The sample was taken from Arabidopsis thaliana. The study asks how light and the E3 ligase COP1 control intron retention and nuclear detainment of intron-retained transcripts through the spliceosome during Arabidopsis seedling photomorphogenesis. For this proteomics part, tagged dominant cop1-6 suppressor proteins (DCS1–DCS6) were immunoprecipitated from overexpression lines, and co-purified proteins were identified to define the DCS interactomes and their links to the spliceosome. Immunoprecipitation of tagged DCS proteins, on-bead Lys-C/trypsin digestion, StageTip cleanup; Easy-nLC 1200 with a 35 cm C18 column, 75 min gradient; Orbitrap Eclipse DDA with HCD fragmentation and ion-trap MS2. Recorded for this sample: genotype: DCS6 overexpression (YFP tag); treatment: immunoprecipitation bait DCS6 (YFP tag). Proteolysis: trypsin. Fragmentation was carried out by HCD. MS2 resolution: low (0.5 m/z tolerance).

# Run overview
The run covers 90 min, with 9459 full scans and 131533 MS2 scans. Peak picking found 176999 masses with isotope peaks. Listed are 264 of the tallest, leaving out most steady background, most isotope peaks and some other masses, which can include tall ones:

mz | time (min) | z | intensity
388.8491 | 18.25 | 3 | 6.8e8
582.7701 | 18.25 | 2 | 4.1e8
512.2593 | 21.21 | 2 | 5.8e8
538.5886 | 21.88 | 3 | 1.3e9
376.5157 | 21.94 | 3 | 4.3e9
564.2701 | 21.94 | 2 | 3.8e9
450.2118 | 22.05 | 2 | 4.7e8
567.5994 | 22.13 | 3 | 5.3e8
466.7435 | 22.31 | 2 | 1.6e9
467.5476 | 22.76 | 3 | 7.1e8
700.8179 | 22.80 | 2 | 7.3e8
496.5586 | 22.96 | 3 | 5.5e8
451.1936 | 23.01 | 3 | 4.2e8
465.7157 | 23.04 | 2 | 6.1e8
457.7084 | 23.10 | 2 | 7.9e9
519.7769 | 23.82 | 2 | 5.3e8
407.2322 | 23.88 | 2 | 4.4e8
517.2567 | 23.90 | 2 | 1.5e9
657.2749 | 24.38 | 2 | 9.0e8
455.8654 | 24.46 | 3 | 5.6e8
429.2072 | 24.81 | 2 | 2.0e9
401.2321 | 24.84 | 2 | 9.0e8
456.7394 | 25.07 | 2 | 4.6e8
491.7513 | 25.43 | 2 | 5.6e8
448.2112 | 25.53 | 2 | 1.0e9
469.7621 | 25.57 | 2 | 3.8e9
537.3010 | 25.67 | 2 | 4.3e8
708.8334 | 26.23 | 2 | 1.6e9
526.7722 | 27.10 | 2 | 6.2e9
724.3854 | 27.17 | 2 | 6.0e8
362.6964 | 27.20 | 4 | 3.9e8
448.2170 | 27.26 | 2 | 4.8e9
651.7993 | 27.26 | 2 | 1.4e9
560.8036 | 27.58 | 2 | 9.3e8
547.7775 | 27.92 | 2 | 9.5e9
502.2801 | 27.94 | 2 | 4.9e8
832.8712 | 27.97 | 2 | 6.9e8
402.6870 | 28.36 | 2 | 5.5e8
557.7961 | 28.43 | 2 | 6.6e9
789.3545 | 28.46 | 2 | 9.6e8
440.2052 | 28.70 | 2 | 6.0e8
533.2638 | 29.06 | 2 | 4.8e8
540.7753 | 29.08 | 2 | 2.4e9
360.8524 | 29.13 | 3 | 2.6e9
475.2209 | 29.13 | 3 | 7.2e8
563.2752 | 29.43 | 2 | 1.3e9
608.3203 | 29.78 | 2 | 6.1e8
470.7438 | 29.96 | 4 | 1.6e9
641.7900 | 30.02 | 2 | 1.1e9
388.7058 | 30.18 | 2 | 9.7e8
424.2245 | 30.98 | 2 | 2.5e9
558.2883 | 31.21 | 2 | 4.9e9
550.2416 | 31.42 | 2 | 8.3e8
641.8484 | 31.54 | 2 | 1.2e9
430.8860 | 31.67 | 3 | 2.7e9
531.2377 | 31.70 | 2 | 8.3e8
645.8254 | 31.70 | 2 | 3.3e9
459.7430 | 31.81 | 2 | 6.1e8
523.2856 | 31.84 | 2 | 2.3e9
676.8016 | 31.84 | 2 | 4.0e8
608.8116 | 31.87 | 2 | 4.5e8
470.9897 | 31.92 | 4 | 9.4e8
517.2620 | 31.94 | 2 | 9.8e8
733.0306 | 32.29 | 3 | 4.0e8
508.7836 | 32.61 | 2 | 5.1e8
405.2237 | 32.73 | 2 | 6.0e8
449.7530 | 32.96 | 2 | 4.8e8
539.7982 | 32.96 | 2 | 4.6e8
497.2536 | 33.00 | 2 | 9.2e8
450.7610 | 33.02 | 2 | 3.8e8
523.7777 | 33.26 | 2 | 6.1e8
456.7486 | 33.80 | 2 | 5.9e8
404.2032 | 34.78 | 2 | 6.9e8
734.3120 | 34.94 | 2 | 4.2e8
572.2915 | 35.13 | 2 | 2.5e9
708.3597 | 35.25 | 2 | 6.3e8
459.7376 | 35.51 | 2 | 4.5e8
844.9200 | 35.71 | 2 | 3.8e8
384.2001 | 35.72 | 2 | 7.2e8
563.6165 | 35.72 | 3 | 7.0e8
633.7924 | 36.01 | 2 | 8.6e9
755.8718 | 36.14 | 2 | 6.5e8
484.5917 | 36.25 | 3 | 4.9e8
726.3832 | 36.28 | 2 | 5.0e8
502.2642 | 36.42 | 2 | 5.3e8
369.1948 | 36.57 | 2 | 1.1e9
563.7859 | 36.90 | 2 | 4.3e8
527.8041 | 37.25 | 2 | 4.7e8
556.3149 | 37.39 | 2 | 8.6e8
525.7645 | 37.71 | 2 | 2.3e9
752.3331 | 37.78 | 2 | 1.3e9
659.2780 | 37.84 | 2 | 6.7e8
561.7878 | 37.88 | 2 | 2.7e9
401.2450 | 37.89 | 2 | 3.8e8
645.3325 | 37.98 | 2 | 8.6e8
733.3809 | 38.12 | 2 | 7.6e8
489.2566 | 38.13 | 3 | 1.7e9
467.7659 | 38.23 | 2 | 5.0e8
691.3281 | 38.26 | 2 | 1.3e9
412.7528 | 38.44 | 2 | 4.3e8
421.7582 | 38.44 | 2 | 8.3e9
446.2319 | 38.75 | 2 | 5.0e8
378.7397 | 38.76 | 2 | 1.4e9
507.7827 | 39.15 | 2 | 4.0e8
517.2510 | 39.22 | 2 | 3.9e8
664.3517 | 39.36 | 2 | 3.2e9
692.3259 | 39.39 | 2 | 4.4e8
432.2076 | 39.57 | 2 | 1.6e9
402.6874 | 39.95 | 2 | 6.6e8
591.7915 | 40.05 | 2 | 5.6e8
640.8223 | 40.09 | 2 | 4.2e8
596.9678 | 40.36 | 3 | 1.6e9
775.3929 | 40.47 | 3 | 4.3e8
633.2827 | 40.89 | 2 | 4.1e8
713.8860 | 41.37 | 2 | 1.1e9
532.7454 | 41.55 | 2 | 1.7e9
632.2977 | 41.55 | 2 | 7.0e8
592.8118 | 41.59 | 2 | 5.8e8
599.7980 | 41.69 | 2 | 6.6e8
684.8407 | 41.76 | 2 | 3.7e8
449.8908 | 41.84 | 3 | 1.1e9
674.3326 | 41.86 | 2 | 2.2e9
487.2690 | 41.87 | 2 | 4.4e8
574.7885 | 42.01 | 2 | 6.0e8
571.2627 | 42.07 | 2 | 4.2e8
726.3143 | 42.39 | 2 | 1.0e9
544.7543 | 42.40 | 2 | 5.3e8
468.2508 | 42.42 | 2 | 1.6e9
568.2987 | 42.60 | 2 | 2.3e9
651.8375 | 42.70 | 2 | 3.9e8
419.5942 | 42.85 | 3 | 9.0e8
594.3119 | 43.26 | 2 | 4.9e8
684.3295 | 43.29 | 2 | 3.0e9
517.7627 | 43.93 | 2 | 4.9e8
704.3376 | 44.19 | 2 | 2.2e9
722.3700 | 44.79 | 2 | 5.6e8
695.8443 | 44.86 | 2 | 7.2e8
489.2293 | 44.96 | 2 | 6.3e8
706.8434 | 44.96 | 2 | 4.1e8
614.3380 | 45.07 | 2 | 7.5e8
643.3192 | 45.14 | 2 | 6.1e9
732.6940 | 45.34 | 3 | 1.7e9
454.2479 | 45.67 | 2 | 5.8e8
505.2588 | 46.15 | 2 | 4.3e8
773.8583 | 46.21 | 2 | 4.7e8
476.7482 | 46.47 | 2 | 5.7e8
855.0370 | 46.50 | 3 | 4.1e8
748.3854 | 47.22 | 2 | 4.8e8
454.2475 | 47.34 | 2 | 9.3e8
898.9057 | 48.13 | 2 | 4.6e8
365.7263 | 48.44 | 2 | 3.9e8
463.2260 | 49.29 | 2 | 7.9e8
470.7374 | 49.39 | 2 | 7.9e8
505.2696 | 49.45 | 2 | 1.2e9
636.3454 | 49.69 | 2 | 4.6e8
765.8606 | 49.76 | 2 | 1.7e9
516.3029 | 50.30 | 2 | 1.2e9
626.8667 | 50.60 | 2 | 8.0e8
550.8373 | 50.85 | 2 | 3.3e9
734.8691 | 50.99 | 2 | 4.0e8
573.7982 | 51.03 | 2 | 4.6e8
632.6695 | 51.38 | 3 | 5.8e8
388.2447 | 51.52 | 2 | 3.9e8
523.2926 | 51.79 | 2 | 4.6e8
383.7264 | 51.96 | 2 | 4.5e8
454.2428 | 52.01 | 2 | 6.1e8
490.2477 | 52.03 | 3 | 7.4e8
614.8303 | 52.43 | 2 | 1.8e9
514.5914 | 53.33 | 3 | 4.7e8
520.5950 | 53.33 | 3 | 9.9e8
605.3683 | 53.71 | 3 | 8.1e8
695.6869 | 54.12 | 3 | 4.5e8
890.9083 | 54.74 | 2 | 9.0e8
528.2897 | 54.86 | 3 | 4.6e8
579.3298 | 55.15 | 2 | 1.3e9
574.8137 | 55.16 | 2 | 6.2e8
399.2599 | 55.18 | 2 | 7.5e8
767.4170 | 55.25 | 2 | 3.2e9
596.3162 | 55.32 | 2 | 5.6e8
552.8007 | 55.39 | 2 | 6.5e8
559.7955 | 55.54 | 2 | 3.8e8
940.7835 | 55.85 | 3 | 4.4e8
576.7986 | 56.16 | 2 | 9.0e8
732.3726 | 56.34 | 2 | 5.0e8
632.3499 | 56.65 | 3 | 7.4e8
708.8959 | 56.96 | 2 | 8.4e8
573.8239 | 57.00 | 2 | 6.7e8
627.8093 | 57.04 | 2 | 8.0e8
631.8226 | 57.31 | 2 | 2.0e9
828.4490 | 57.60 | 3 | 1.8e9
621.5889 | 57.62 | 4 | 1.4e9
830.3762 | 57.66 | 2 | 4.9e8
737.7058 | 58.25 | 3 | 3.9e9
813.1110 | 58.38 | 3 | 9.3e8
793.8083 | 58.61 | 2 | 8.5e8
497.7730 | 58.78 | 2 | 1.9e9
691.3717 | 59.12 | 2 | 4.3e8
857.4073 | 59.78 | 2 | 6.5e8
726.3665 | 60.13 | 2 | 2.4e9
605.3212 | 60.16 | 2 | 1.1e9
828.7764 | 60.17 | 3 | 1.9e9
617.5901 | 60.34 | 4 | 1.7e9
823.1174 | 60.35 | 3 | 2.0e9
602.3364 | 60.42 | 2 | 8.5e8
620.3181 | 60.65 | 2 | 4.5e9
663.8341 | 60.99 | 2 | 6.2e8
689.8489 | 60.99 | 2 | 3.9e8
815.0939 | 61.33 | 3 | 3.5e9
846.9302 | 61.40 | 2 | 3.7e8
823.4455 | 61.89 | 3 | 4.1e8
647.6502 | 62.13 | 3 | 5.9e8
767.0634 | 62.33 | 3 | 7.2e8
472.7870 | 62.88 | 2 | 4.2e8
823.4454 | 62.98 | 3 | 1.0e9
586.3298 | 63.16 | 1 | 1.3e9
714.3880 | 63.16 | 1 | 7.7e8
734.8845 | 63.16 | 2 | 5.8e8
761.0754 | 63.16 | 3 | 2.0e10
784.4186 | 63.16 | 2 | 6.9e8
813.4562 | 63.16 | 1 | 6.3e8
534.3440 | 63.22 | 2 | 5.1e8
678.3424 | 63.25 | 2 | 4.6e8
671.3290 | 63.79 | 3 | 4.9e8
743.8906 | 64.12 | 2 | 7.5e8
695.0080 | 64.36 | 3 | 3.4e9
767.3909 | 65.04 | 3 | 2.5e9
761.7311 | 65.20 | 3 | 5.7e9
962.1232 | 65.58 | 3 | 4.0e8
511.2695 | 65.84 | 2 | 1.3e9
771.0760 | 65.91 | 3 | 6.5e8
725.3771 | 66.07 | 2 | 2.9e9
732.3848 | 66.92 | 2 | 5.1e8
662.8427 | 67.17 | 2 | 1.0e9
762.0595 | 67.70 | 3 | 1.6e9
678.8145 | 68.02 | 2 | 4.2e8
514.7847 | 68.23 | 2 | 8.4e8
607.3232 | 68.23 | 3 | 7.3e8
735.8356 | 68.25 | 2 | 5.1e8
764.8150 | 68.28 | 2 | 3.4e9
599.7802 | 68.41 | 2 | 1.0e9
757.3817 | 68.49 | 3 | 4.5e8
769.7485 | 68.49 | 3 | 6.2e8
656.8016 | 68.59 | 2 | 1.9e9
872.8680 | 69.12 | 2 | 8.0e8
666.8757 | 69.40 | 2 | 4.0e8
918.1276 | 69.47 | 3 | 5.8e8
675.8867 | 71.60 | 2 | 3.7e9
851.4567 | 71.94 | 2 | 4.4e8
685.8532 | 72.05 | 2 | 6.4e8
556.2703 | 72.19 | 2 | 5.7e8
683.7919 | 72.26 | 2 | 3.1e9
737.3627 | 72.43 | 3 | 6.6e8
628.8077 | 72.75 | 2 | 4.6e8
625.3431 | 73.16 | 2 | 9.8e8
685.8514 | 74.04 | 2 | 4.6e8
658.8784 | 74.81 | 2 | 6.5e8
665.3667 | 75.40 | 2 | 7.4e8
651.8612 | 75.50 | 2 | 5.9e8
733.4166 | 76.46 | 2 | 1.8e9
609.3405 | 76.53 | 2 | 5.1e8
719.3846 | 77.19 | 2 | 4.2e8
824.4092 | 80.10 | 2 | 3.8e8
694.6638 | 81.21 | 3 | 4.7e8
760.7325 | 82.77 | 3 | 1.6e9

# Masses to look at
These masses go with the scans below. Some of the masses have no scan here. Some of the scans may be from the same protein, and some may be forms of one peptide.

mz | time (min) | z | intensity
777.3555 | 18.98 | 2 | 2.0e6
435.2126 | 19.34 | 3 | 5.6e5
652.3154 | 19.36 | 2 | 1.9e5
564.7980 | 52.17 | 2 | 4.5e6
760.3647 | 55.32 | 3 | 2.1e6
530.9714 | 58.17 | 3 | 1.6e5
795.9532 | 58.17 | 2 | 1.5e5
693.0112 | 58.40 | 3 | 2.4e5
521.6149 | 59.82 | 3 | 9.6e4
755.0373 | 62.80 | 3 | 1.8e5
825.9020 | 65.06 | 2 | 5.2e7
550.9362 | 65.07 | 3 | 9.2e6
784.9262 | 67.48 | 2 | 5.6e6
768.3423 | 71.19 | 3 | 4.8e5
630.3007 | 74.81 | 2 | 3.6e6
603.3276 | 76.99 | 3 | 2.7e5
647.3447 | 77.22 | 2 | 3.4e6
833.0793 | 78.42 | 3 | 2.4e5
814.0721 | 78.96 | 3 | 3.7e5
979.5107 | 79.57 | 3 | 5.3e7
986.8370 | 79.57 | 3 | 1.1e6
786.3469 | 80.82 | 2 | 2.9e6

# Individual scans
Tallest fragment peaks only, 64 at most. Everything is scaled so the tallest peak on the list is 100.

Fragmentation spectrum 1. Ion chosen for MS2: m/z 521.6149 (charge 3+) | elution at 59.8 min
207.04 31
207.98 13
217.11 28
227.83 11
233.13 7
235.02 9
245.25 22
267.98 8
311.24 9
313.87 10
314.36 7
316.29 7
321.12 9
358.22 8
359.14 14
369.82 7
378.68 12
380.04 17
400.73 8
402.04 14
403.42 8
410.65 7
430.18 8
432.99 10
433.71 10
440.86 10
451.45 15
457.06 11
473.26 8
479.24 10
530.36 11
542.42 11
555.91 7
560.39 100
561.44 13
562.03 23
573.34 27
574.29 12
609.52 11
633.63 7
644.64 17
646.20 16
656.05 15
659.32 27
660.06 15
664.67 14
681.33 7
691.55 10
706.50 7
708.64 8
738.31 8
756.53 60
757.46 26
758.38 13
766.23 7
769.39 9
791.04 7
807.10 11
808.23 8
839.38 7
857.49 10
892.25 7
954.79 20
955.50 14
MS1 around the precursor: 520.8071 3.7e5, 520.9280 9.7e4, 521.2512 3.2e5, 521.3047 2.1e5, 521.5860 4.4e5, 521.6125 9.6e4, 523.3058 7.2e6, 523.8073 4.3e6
Assignments:
207.04,a2
217.11,b2-H2O
235.02,b2
369.82,y7-H2O²⁺
378.68,y7²⁺
473.26,y4
479.24,b4
560.39,y5
561.44,y5 13C
659.32,y6
706.50,b6
756.53,y7
757.46,y7 13C
857.49,y8
Putative peptide: YAPFLNTPVSAVQR
Confidence in the match: very strong, 99%
Protein: AT3g02420/F16B3_5 (At3g02420, Q9M898)

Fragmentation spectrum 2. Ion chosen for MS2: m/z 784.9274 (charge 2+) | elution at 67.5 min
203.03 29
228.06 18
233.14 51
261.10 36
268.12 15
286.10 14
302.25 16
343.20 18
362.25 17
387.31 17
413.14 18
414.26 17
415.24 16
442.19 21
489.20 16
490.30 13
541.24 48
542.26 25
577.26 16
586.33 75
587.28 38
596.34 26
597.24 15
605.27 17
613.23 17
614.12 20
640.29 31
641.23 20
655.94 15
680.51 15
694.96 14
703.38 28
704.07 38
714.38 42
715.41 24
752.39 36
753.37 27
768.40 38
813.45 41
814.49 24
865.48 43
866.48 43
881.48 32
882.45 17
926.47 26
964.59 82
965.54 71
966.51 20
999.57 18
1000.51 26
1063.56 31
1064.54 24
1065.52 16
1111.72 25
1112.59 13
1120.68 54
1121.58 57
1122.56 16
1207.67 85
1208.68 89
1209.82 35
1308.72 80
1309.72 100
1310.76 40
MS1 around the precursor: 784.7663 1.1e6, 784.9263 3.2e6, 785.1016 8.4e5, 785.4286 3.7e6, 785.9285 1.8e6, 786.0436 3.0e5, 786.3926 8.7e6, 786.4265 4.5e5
Assignments:
233.14,a2
261.10,b2
362.25,b3
442.19,y3
489.20,b5-NH3
577.26,a6
596.34,y5
605.27,b6
703.38,y13²⁺
752.39,y6
865.48,y7
964.59,y8
1063.56,y9
1064.54,y9 13C
1120.68,y10
1207.67,y11
1308.72,y12
Putative peptide: YPTSGVVLRPGFIY
Confidence in the match: very strong, 99%
Protein: Uncharacterized protein At1g32220, chloroplastic (At1g32220, Q9FVR6)

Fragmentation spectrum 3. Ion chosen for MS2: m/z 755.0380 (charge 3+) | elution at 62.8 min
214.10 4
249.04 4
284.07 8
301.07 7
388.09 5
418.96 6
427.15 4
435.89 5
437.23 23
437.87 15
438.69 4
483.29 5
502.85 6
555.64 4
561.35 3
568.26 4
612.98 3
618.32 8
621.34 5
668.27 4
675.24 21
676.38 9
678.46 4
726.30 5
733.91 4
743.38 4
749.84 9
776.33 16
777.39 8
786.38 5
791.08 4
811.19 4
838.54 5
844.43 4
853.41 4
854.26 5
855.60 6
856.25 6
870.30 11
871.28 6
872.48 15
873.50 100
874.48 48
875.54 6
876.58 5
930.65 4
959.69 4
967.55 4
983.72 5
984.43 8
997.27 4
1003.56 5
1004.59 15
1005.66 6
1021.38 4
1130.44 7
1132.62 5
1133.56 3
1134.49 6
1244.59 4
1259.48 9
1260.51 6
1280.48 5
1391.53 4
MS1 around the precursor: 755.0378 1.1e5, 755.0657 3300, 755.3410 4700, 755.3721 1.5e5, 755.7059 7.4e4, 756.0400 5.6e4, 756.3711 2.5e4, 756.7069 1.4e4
Assignments:
284.07,b2-NH3
301.07,b2
388.09,b3
437.23,y9²⁺
502.85,y10²⁺
561.35,y5
618.32,y6
675.24,y7
676.38,y7 13C
776.33,y8
777.39,y8 13C
853.41,b7-NH3
870.30,b7
871.28,b7 13C
873.50,y9
874.48,y9 13C
1004.59,y10
1005.66,y10 13C
1130.44,b9
1259.48,b10
1260.51,b10 13C
1280.48,y12
Putative peptide: WNSPKEQIFEMPTGGAAIMR
Confidence in the match: very strong, 99%
Protein: Pre-mRNA-splicing factor 18 (AT9943_LOCUS193, A0A7G2DN75) (or a close relative)

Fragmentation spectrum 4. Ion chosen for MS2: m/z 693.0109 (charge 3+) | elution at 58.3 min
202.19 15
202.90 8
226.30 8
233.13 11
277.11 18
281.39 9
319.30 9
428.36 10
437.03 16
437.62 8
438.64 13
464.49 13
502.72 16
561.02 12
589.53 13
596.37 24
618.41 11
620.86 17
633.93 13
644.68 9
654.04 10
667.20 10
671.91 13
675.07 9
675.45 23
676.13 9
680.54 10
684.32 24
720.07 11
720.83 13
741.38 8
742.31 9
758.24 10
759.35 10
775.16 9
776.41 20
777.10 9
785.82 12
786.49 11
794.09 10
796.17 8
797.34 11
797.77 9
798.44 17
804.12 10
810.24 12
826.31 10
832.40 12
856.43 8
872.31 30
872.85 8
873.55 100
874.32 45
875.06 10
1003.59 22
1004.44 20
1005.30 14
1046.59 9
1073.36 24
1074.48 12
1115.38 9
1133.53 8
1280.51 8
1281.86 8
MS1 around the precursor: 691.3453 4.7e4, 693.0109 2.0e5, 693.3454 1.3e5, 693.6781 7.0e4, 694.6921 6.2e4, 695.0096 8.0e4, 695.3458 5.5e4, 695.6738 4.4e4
Relative to scan 3, this peptide measures about 186.08 Da lighter. Recurring here: scan 3's y6, y7, y8, y9, y9²⁺, y10²⁺ and y12. Moved by the same mass: that scan's b3 to 202.19 (b2 here), b7 to 684.32 (b6 here), b10 to 1073.36 (b9 here).
Assignments:
202.19,b2
281.39,y5²⁺
437.62,y9²⁺
502.72,y10²⁺
618.41,y6
675.45,y7
684.32,b6
759.35,y8-NH3 or b14²⁺
776.41,y8
797.34,b7
826.31,y15²⁺
873.55,y9
1073.36,b9
1074.48,b9 13C
1133.53,y11
1280.51,y12
Putative peptide: NSPKEQIFEMPTGGAAIMR
Confidence in the match: very strong, 99%
Protein: Pre-mRNA-splicing factor 18 (AT9943_LOCUS193, A0A7G2DN75) (or a close relative)

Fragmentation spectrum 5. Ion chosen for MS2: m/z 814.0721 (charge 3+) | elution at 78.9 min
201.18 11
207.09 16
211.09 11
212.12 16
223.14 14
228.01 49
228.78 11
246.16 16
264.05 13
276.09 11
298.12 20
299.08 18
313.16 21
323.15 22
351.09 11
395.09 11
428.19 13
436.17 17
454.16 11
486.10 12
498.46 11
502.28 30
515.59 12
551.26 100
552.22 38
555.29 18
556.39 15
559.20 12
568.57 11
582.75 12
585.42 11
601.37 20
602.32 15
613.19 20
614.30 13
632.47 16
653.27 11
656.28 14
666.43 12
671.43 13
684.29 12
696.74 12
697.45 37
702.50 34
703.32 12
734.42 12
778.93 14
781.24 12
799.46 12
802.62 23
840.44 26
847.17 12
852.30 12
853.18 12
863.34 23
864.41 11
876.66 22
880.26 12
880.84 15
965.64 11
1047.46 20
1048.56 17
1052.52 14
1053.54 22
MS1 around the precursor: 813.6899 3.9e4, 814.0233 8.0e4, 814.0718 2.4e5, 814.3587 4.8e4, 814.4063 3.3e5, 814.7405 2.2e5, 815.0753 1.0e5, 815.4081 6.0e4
Assignments:
201.18,b2
207.09,y2
228.01,b5²⁺
246.16,y3-H2O
264.05,y3
298.12,b3
454.16,b5
601.37,b6
684.29,b7-H2O
702.50,b7
703.32,b7 13C
799.46,b8
876.66,y9
1053.54,b20²⁺
Putative peptide: EAPVGFTPPQLDPNTPSPIFAGST
Confidence in the match: strong, 90%
Protein: Pre-mRNA-splicing factor 18 (AT9943_LOCUS193, A0A7G2DN75) (or a close relative)

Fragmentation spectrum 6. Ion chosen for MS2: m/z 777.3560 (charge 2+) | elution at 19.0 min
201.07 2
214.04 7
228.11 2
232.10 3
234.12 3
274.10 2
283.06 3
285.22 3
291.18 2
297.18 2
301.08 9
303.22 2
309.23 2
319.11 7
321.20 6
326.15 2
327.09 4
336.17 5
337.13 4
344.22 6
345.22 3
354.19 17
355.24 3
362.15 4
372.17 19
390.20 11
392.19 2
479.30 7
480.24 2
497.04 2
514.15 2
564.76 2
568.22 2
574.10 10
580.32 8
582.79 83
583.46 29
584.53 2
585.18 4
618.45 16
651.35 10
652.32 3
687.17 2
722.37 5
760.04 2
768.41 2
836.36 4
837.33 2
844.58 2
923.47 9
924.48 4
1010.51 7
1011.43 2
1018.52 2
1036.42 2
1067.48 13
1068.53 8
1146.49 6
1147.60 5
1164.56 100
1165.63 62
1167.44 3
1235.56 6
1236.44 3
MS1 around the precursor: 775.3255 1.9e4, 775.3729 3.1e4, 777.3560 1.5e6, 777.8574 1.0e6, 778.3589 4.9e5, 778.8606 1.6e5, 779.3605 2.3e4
Assignments:
214.04,b3-H2O
232.10,b3
234.12,y2
301.08,b4-H2O
303.22,y3-H2O
319.11,b4
321.20,y3
362.15,a5
372.17,b5-H2O
390.20,b5
392.19,y4
479.30,y5
480.24,y5 13C
580.32,y6
582.79,y13²⁺
618.45,y14²⁺
651.35,y7
652.32,y7 13C
722.37,y8
768.41,precursor-H2O²⁺
836.36,y9
837.33,y9 13C
923.47,y10
924.48,y10 13C
1010.51,y11
1011.43,y11 13C
1067.48,y12
1068.53,y12 13C
1146.49,y13-H2O
1164.56,y13
1165.63,y13 13C
1235.56,y14
1236.44,y14 13C
Putative peptide: SSGSAPGSSNAATSASSK
Confidence in the match: very strong, 99%
Protein: Pre-mRNA-splicing factor 18 (AT9943_LOCUS193, A0A7G2DN75)

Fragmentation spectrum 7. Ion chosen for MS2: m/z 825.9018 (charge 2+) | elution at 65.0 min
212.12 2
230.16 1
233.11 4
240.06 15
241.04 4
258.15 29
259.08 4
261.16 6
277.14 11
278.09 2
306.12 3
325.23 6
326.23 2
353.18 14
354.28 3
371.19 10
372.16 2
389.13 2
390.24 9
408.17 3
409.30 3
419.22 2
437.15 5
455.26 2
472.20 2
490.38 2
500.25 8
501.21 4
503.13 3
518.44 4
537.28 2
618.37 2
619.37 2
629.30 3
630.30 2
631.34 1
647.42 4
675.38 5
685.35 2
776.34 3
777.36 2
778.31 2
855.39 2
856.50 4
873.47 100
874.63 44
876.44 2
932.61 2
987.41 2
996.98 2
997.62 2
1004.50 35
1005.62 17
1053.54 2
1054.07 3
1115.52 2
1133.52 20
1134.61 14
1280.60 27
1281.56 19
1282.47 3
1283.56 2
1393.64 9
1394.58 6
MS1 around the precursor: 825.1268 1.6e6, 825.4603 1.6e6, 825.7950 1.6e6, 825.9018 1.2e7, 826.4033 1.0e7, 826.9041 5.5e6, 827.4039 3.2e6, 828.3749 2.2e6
Compared with scan 4, the neutral mass is about 426.22 Da lighter. Recurring here: that scan's y6, y7, y8, y9, y9²⁺, y11 and y12. Shifted by that mass: scan 4's b6 to 258.15 (b2 here), b7 to 371.19 (b3 here), b9 to 647.42 (b5 here).
Assignments:
230.16,a2
240.06,b2-H2O
258.15,b2
306.12,y2
353.18,b3-H2O
371.19,b3
372.16,b3 13C
419.22,y3
437.15,y9²⁺
490.38,y4
500.25,b4-H2O
618.37,y6
629.30,b5-H2O
647.42,b5
675.38,y7
776.34,y8
777.36,y8 13C
778.31,b6
856.50,y9-NH3
873.47,y9
874.63,y9 13C
1004.50,y10
1005.62,y10 13C
1115.52,y11-H2O
1133.52,y11
1134.61,y11 13C
1280.60,y12
1281.56,y12 13C
1393.64,y13
1394.58,y13 13C
Putative peptide: EQIFEMPTGGAAIMR
Confidence in the match: very strong, 99%
Protein: Pre-mRNA-splicing factor 18 (AT9943_LOCUS193, A0A7G2DN75) (or a close relative)

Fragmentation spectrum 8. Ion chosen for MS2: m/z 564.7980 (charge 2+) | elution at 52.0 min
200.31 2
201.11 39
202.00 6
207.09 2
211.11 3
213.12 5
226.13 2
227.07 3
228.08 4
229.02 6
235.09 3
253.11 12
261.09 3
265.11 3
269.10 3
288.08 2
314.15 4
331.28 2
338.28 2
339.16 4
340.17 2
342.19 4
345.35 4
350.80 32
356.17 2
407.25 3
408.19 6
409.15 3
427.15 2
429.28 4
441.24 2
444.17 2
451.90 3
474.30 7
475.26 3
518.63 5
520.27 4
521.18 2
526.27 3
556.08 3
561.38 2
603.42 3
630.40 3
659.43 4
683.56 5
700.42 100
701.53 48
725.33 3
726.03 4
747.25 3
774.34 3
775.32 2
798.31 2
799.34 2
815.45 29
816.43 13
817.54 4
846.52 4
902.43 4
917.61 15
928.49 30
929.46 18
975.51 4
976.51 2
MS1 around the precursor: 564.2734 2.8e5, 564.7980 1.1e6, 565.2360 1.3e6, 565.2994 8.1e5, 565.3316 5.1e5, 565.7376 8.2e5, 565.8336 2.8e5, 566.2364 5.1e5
Assignments:
201.11,b2
314.15,b3
345.35,y3
350.80,y6²⁺
408.19,y7²⁺
429.28,b4
474.30,y4
475.26,y4 13C
526.27,b5
603.42,y5
700.42,y6
701.53,y6 13C
815.45,y7
816.43,y7 13C
928.49,y8
929.46,y8 13C
Putative peptide: SLLDPEEGIR
Confidence in the match: very strong, 99%
Protein: Citrate synthase 4, mitochondrial (CSY4, P20115)

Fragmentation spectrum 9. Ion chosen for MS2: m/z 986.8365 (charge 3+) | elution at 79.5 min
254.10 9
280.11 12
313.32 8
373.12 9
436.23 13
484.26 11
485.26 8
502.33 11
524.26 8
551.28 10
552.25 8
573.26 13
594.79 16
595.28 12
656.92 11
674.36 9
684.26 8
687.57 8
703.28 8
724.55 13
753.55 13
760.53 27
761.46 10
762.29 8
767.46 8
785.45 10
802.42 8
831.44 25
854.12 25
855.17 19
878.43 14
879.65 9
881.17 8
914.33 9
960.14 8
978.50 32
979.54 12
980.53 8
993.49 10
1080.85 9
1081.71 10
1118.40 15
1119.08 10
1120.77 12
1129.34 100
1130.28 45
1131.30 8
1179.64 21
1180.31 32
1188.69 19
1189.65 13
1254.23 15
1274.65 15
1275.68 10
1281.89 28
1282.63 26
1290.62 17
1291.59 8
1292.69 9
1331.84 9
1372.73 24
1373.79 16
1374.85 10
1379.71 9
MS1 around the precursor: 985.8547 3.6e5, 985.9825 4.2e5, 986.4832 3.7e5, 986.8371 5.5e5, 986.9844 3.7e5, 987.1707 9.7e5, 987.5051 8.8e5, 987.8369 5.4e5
Assignments:
280.11,b3-H2O
436.23,b5-H2O
573.26,a6
594.79,y12²⁺
674.36,a7
684.26,b7-H2O
703.28,y7
760.53,y8
761.46,y8 13C
831.44,y9
878.43,b9-H2O
978.50,y10
979.54,y10 13C
1080.85,y21²⁺
1129.34,y22²⁺
1179.64,y23²⁺
1188.69,y12
1189.65,y12 13C
1274.65,b12
1275.68,y13
1281.89,y25²⁺
1372.73,y14
1373.79,y14 13C
1379.71,y27²⁺
Putative peptide: EAPVGFTPPQLDPNTPSPIFAGSTGGLLR with a sodium ion in place of a proton (+21.982 Da); the site is not settled
Confidence in the match: weak, 40%
Protein: Pre-mRNA-splicing factor 18 (AT9943_LOCUS193, A0A7G2DN75) (or a close relative), if the peptide is right

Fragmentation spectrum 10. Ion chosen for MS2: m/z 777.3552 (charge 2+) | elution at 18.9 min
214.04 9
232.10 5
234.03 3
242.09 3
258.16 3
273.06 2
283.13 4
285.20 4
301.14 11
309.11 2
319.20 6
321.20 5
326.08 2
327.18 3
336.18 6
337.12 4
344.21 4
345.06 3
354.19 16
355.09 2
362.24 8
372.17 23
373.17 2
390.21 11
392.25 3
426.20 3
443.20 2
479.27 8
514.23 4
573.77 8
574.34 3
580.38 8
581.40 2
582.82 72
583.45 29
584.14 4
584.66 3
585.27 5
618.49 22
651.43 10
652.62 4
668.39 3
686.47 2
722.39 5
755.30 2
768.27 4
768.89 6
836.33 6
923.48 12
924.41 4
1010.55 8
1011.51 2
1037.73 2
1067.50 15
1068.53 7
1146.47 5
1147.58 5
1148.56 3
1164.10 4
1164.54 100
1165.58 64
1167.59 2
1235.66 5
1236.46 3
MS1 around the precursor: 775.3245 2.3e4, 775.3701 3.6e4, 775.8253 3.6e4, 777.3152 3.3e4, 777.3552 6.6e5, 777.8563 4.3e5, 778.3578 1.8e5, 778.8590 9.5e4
The same precursor as scan 6 and at about the same time. Recurring here: that scan's y8, y10, y11, y12, y13, y13²⁺, y14 and y14²⁺.
Assignments:
214.04,b3-H2O
232.10,b3
301.14,b4-H2O
319.20,b4
321.20,y3
362.24,a5
372.17,b5-H2O
390.21,b5
392.25,y4
479.27,y5
573.77,y13-H2O²⁺
580.38,y6
581.40,y6 13C
582.82,y13²⁺
618.49,y14²⁺
651.43,y7
652.62,y7 13C
722.39,y8
923.48,y10
924.41,y10 13C
1010.55,y11
1011.51,y11 13C
1067.50,y12
1068.53,y12 13C
1147.58,y13-NH3
1148.56,y13-NH3 13C
1164.54,y13
1165.58,y13 13C
1235.66,y14
Putative peptide: SSGSAPGSSNAATSASSK
Confidence in the match: very strong, 99%
Protein: Pre-mRNA-splicing factor 18 (AT9943_LOCUS193, A0A7G2DN75)

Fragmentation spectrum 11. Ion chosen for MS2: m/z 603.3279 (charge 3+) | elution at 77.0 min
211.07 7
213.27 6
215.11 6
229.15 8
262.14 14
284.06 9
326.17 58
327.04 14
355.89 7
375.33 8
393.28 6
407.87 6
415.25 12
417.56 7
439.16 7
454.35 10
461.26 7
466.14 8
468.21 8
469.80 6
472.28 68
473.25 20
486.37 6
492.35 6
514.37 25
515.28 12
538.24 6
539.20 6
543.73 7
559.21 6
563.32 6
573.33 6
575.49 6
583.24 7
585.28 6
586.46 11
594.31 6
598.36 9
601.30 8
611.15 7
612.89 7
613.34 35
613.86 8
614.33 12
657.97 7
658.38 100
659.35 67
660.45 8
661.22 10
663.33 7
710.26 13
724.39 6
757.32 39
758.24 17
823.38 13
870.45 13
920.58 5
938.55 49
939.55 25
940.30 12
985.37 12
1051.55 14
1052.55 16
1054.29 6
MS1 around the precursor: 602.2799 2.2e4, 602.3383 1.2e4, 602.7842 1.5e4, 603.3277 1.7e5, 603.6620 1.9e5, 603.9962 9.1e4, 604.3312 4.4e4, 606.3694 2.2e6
Assignments:
215.11,b2
262.14,y2
375.33,y3
454.35,y4-H2O
469.80,b9²⁺
472.28,y4
473.25,y4 13C
514.37,b5
583.24,y5-H2O
598.36,y11²⁺
601.30,y5
613.34,b6
658.38,y6
710.26,b7
757.32,y7
758.24,y7 13C
823.38,b8
870.45,y8
938.55,b9
939.55,b9 13C
985.37,y9
1051.55,b10
Putative peptide: VN[Deamidated]GIEVPLDLVGEPLDK
Confidence in the match: strong, 95%
Protein: Uncharacterized protein At1g32220, chloroplastic (At1g32220, Q9FVR6)

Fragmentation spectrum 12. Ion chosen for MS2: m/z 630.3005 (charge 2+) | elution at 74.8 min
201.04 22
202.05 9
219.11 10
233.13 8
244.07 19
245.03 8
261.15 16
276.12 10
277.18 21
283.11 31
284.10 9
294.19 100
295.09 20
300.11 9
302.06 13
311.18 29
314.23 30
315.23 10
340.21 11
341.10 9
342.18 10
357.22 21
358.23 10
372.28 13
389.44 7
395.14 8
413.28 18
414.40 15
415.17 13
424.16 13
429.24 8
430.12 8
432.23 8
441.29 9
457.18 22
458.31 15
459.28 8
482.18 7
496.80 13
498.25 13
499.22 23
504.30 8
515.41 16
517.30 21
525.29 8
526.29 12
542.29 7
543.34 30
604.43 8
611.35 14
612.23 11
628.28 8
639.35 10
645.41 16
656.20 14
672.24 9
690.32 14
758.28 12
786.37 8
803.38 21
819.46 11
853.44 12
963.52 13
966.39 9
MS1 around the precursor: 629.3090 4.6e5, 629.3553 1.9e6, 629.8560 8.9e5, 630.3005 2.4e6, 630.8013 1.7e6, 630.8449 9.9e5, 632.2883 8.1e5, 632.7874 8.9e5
Assignments:
276.12,y2-H2O
294.19,y2
300.11,b3
415.17,b4
457.18,y3
525.29,b5-H2O
543.34,b5
628.28,a6
786.37,b7-NH3
803.38,b7
966.39,b8
Putative peptide: IGEDQLFYFQ
Confidence in the match: strong, 95%
Other candidates: IGEDQIFYFQ, very weak, 5%
Mass alone cannot separate the I and L versions.
Protein: Iron-sulfur cluster assembly SufBD family protein ABCI8, chloroplastic (ABCI8, Q9ZS97) (or a close relative)

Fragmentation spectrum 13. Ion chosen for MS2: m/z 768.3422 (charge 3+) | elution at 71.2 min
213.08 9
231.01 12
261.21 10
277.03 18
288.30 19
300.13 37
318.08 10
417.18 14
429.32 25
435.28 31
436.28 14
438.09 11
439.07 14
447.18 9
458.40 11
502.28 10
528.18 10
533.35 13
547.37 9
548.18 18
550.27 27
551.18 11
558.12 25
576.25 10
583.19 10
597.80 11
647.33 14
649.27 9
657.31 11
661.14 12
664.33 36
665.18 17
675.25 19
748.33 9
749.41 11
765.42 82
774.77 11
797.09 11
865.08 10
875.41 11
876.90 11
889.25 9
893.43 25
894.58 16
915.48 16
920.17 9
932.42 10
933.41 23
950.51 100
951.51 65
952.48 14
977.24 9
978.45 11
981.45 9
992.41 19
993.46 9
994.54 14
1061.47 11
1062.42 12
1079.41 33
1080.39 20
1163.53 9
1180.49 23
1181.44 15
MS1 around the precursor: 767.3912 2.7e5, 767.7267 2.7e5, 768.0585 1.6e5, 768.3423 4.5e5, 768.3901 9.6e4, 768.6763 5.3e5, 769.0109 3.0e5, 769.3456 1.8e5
Assignments:
288.30,y2
300.13,b3
435.28,y3
447.18,b4
550.27,y4
551.18,y4 13C
576.25,b5
657.31,b6-H2O
664.33,y5
665.18,y5 13C
675.25,b6
748.33,y6-NH3 or y13-H2O²⁺
765.42,y6
875.41,y7-H2O
893.43,y7
894.58,y7 13C
932.42,y8-H2O
933.41,y8-NH3
950.51,y8
951.51,y8 13C
992.41,b9
993.46,b9 13C
1061.47,y9-H2O
1062.42,y9-NH3
1079.41,y9
1080.39,y9 13C
1163.53,y10-NH3
1180.49,y10
1181.44,y10 13C
Putative peptide: EGLFEVDSDMTEGQTNDFLR
Confidence in the match: very strong, 99%
Protein: Pre-mRNA-splicing factor 18 (AT9943_LOCUS193, A0A7G2DN75)

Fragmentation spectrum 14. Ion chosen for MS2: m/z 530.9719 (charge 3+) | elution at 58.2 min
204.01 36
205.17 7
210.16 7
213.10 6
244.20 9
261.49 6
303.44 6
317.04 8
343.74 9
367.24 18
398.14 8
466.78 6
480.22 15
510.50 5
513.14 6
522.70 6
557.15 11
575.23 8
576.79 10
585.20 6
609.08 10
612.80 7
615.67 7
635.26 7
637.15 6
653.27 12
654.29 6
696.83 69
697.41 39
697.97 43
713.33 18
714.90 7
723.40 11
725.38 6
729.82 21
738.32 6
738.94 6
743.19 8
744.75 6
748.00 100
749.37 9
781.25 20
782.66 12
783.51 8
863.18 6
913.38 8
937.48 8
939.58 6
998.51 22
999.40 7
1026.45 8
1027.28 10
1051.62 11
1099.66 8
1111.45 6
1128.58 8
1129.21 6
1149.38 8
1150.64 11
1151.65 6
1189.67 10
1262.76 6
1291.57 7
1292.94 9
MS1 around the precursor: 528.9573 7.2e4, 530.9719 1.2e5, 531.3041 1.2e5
Assignments:
204.01,y2
367.24,y3
480.22,y4
575.23,y10²⁺
612.80,b12²⁺
653.27,y12²⁺
696.83,y13²⁺
723.40,b14²⁺
781.25,y7
937.48,y8
1111.45,b11
Putative peptide: PTSGVVLRPGFIYGK
Confidence in the match: very strong, 99%
Protein: Uncharacterized protein At1g32220, chloroplastic (At1g32220, Q9FVR6)

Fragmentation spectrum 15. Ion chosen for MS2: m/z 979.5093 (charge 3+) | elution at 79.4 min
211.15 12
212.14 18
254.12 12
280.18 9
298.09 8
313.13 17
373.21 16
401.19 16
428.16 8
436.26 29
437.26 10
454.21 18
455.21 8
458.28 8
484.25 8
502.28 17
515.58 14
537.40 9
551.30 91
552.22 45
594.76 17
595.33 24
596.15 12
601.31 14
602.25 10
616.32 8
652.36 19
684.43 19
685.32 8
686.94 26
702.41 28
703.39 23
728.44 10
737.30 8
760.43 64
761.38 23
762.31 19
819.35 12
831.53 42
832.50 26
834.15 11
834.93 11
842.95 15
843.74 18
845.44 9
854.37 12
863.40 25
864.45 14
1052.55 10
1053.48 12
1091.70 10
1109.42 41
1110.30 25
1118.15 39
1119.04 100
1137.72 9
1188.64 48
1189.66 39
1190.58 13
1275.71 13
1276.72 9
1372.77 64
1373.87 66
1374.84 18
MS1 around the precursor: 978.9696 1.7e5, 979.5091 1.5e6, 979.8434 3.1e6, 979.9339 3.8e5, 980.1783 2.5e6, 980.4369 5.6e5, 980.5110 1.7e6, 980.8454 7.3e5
Against scan 5, this peptide measures about 496.31 Da heavier. Shared peaks include that scan's b3, b5, b6, b7 and b20²⁺. Moved by the same mass: scan 5's y2 to 703.39 (y7 here), y3 to 760.43 (y8 here), y9 to 1372.77 (y14 here).
Assignments:
280.18,b3-H2O
298.09,b3
401.19,y3
436.26,b5-H2O
437.26,b5-H2O 13C
454.21,b5
455.21,b5 13C
458.28,y4
601.31,b6
616.32,y6
684.43,b7-H2O
685.32,b7-H2O 13C
686.94,y14²⁺
702.41,b7
703.39,y7
728.44,y15-H2O²⁺
737.30,y15²⁺
760.43,y8
761.38,y8 13C
831.53,y9 or b16²⁺
834.15,y17-H2O²⁺
842.95,y17²⁺
1053.48,b20²⁺
1091.70,y11
1118.15,y22²⁺
1137.72,b11
1188.64,y12
1189.66,y12 13C
1275.71,y13
1276.72,y13 13C
1372.77,y14
1373.87,y14 13C
Putative peptide: EAPVGFTPPQLDPNTPSPIFAGSTGGLLR
Confidence in the match: very strong, 99%
Protein: Pre-mRNA-splicing factor 18 (AT9943_LOCUS193, A0A7G2DN75) (or a close relative)

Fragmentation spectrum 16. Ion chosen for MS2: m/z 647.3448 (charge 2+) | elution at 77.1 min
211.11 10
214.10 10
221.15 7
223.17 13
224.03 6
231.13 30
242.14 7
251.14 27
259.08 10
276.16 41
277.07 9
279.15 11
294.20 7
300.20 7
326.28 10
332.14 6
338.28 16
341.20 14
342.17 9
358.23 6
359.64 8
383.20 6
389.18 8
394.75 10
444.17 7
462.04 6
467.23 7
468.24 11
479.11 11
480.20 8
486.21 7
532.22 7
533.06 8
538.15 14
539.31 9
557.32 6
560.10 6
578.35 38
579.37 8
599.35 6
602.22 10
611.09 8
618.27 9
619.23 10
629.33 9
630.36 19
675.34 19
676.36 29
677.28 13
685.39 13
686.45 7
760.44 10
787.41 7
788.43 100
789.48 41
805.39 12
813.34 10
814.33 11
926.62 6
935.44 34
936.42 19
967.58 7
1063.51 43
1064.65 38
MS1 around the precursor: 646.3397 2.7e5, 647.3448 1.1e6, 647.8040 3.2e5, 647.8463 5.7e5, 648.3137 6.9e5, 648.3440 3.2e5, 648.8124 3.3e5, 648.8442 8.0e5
Assignments:
214.10,y2-NH3
223.17,a2
231.13,y2
251.14,b2
338.28,b6²⁺
341.20,y3-H2O
394.75,b7²⁺
468.24,b8²⁺
532.22,b9²⁺
578.35,b5
579.37,b5 13C
619.23,y5
675.34,b6
788.43,b7
789.48,b7 13C
935.44,b8
936.42,b8 13C
1063.51,b9
Putative peptide: HLPDDPLFQLV
Confidence in the match: very strong, 99%
Protein: Citrate synthase 4, mitochondrial (CSY4, P20115) (or a close relative)

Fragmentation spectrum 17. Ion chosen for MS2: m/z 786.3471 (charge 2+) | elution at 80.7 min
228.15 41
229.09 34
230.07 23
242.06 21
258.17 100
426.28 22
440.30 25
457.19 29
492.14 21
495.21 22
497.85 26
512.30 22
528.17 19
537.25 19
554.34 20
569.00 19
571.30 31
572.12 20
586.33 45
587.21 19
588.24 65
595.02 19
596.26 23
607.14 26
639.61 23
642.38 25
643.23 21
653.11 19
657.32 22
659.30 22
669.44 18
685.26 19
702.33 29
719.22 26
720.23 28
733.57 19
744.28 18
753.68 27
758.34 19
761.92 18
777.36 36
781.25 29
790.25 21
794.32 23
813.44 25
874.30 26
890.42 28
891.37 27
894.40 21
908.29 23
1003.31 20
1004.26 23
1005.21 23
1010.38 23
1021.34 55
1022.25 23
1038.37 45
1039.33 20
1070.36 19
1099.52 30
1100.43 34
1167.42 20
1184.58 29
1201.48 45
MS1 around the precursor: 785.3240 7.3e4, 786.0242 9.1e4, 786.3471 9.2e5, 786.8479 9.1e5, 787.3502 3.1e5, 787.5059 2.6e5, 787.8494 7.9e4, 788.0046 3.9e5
Assignments: no assignments
Putative peptide: no confident match

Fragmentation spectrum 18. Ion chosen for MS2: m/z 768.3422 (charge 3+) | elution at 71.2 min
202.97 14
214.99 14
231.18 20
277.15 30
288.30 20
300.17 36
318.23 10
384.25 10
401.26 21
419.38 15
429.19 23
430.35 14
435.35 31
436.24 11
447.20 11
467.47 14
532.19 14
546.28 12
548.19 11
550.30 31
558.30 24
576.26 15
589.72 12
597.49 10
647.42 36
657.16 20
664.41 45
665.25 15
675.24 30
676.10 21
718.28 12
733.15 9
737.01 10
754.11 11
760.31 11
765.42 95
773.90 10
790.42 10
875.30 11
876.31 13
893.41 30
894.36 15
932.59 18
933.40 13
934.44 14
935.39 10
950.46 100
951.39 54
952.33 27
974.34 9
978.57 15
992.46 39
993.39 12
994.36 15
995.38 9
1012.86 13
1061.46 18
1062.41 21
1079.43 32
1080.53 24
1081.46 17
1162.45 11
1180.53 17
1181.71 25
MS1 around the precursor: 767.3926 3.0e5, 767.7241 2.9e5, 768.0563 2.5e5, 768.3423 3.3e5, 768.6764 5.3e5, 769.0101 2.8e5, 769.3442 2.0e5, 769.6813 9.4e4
The same precursor as scan 13 and at about the same time. Shared peaks include scan 13's y3, y4, y5, y6, y7, y8, y9 and y10.
Assignments:
288.30,y2
300.17,b3
429.19,b4-H2O
435.35,y3
436.24,y3 13C
447.20,b4
550.30,y4
558.30,b5-H2O
576.26,b5
664.41,y5
665.25,y5 13C
675.24,b6
765.42,y6
790.42,b7
893.41,y7
894.36,y7 13C
950.46,y8
951.39,y8 13C
974.34,b9-H2O
992.46,b9
993.39,b9 13C
1061.46,y9-H2O
1062.41,y9-NH3
1079.43,y9
1080.53,y9 13C
1180.53,y10
Putative peptide: EGLFEVDSDMTEGQTNDFLR
Confidence in the match: very strong, 99%
Protein: Pre-mRNA-splicing factor 18 (AT9943_LOCUS193, A0A7G2DN75)

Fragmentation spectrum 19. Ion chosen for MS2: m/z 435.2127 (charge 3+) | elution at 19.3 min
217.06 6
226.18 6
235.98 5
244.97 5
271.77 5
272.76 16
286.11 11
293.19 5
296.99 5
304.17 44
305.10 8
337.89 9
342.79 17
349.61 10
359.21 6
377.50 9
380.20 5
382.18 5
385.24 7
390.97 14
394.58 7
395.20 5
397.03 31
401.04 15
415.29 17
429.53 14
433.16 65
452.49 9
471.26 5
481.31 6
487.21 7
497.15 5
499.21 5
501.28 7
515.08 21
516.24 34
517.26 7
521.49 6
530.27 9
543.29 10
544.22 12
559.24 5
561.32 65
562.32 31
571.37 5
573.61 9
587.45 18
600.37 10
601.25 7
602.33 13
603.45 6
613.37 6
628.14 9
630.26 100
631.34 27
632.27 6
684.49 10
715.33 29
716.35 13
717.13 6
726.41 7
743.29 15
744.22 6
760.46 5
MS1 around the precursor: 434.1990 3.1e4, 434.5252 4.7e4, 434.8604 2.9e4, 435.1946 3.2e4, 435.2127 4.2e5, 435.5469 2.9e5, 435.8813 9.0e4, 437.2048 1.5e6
Assignments:
304.17,y2
337.89,y5²⁺
377.50,b9³⁺
397.03,y9³⁺
401.04,b3
429.53,precursor-H2O³⁺
433.16,y3
452.49,y7²⁺
499.21,b4-NH3
516.24,b4
517.26,b4 13C
530.27,y8²⁺
543.29,y4-H2O
561.32,y4
562.32,y4 13C
630.26,b5
631.34,b5 13C
743.29,b6
744.22,b6 13C
Putative peptide: DERDNIKEER
Confidence in the match: very strong, 99%
Protein: Protein CROWDED NUCLEI 4 (CRWN4, Q9FLH0)

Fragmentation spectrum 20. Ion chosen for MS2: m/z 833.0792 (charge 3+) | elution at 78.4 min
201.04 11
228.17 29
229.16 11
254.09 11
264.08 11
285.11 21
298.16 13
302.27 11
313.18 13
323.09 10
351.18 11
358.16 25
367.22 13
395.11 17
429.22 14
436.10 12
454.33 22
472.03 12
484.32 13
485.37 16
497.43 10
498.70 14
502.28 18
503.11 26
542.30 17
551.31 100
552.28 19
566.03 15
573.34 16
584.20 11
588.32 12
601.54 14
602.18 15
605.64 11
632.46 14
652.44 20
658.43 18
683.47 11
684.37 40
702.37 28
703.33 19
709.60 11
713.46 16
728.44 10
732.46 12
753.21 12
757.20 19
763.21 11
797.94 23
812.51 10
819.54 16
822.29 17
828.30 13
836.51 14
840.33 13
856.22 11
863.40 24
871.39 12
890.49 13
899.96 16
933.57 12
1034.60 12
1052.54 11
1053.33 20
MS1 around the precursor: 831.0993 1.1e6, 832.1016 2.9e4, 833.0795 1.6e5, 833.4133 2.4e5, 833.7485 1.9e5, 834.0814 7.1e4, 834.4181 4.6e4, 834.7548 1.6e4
Compared with scan 5, the neutral mass is about 57.02 Da heavier. Shared peaks include that scan's b2, b3, b5, b6 and b7. Moved by the same mass: scan 5's y2 to 264.08 (y3 here), y9 to 933.57 (y10 here).
Assignments:
201.04,b2
264.08,y3
298.16,b3
454.33,b5
601.54,b6
652.44,y7
684.37,b7-H2O
702.37,b7
732.46,b14²⁺
836.51,y9
933.57,y10
1034.60,y11
Putative peptide: EAPVGFTPPQLDPNTPSPIFAGSTG
Confidence in the match: strong, 90%
Protein: Pre-mRNA-splicing factor 18 (AT9943_LOCUS193, A0A7G2DN75) (or a close relative)

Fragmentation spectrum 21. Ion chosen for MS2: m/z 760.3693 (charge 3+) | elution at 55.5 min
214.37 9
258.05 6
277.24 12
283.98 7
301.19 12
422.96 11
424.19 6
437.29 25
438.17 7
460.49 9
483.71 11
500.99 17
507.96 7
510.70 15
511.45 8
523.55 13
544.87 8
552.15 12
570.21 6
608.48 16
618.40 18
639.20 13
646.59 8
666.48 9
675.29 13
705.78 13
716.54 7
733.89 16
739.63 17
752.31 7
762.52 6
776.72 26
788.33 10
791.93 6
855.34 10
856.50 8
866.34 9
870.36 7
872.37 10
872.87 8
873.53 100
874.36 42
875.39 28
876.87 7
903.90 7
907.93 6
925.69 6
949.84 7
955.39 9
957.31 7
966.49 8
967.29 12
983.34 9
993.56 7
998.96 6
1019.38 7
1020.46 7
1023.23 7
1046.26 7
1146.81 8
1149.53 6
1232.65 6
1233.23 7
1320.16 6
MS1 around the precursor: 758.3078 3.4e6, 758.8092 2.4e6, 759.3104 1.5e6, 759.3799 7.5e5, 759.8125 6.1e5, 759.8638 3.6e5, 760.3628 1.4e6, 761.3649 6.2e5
Against scan 3, the neutral mass is about 15.99 Da heavier. The peaks in common include that scan's b2, b7, y6, y7, y9 and y9²⁺. Moved by the same mass, divided by the ion's charge: that scan's y10 to 1020.46, y10²⁺ to 510.70.
Assignments:
301.19,b2
437.29,y9²⁺
510.70,y10²⁺
618.40,y6
675.29,y7
705.78,y13²⁺
752.31,b12²⁺
870.36,b7
873.53,y9
874.36,y9 13C
966.49,b8-NH3
1020.46,y10
1149.53,y11
Putative peptide: WNSPKEQIFEM[Oxidation]PTGGAAIMR
Confidence in the match: strong, 90%
Protein: Pre-mRNA-splicing factor 18 (AT9943_LOCUS193, A0A7G2DN75) (or a close relative)

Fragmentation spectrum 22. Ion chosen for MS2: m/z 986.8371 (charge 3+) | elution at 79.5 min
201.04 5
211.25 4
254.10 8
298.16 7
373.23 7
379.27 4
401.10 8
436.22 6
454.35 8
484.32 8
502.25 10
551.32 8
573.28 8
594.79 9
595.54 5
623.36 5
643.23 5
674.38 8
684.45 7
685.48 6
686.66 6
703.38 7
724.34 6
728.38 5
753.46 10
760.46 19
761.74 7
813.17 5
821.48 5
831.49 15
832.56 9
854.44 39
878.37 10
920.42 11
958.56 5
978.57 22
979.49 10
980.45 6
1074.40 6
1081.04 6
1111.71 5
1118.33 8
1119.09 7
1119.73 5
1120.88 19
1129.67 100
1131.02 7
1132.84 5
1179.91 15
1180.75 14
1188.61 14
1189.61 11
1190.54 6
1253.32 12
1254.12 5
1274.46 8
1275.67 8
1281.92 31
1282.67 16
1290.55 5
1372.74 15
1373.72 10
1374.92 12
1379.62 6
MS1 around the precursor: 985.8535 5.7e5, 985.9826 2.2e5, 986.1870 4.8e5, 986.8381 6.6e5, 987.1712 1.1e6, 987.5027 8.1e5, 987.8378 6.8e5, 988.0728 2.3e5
Assignments: no assignments
Putative peptide: no confident match

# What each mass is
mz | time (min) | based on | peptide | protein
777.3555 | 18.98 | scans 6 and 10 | SSGSAPGSSNAATSASSK | Pre-mRNA-splicing factor 18 (A0A7G2DN75)
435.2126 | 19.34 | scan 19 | DERDNIKEER | CRWN4
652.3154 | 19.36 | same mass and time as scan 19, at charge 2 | DERDNIKEER | CRWN4
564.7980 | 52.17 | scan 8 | SLLDPEEGIR | CSY4
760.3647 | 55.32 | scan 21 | WNSPKEQIFEM[Oxidation]PTGGAAIMR | Pre-mRNA-splicing factor 18 (A0A7G2DN75) (or a close relative)
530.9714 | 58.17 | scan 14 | PTSGVVLRPGFIYGK | At1g32220
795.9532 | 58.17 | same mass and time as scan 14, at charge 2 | PTSGVVLRPGFIYGK | At1g32220
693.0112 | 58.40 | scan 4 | NSPKEQIFEMPTGGAAIMR | Pre-mRNA-splicing factor 18 (A0A7G2DN75) (or a close relative)
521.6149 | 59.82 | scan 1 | YAPFLNTPVSAVQR | AT3g02420/F16B3_5 (Q9M898)
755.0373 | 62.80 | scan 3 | WNSPKEQIFEMPTGGAAIMR | Pre-mRNA-splicing factor 18 (A0A7G2DN75) (or a close relative)
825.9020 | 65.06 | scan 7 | EQIFEMPTGGAAIMR | Pre-mRNA-splicing factor 18 (A0A7G2DN75) (or a close relative)
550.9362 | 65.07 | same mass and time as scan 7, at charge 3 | EQIFEMPTGGAAIMR | Pre-mRNA-splicing factor 18 (A0A7G2DN75) (or a close relative)
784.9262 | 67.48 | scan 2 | YPTSGVVLRPGFIY | At1g32220
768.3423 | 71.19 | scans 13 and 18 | EGLFEVDSDMTEGQTNDFLR | Pre-mRNA-splicing factor 18 (A0A7G2DN75)
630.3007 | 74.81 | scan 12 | IGEDQLFYFQ | ABCI8 (or a close relative)
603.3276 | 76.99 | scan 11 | VN[Deamidated]GIEVPLDLVGEPLDK | At1g32220
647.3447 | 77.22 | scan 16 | HLPDDPLFQLV | CSY4 (or a close relative)
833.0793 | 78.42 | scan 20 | EAPVGFTPPQLDPNTPSPIFAGSTG | Pre-mRNA-splicing factor 18 (A0A7G2DN75) (or a close relative)
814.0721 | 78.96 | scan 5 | EAPVGFTPPQLDPNTPSPIFAGST | Pre-mRNA-splicing factor 18 (A0A7G2DN75) (or a close relative)
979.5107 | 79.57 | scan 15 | EAPVGFTPPQLDPNTPSPIFAGSTGGLLR | Pre-mRNA-splicing factor 18 (A0A7G2DN75) (or a close relative)
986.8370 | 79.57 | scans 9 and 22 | EAPVGFTPPQLDPNTPSPIFAGSTGGLLR with a sodium ion in place of a proton (+21.982 Da) (unlocalised) (only a guess) | Pre-mRNA-splicing factor 18 (A0A7G2DN75) (or a close relative), if the peptide is right
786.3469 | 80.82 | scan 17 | unknown | -

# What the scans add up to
- Scans 2, 11 and 14: 3 peptides of Uncharacterized protein At1g32220, chloroplastic (At1g32220, Q9FVR6). These scans cover residues 200-215 and 218-234 of its 296 residues.
- Scans 3, 4, 5, 6, 7, 10, 13, 15, 18, 20 and 21: 8 peptides of Pre-mRNA-splicing factor 18 (AT9943_LOCUS193, A0A7G2DN75). These scans cover residues 65-82, 140-159, 487-515 and 527-546 of its 633 residues. 6 of the peptides could also come from a close relative. Scan 9 may belong here too.
- Scans 8 and 16: 2 peptides of Citrate synthase 4, mitochondrial (CSY4, P20115). These scans cover residues 91-100 and 374-384 of its 474 residues. 1 of the peptides could also come from a close relative.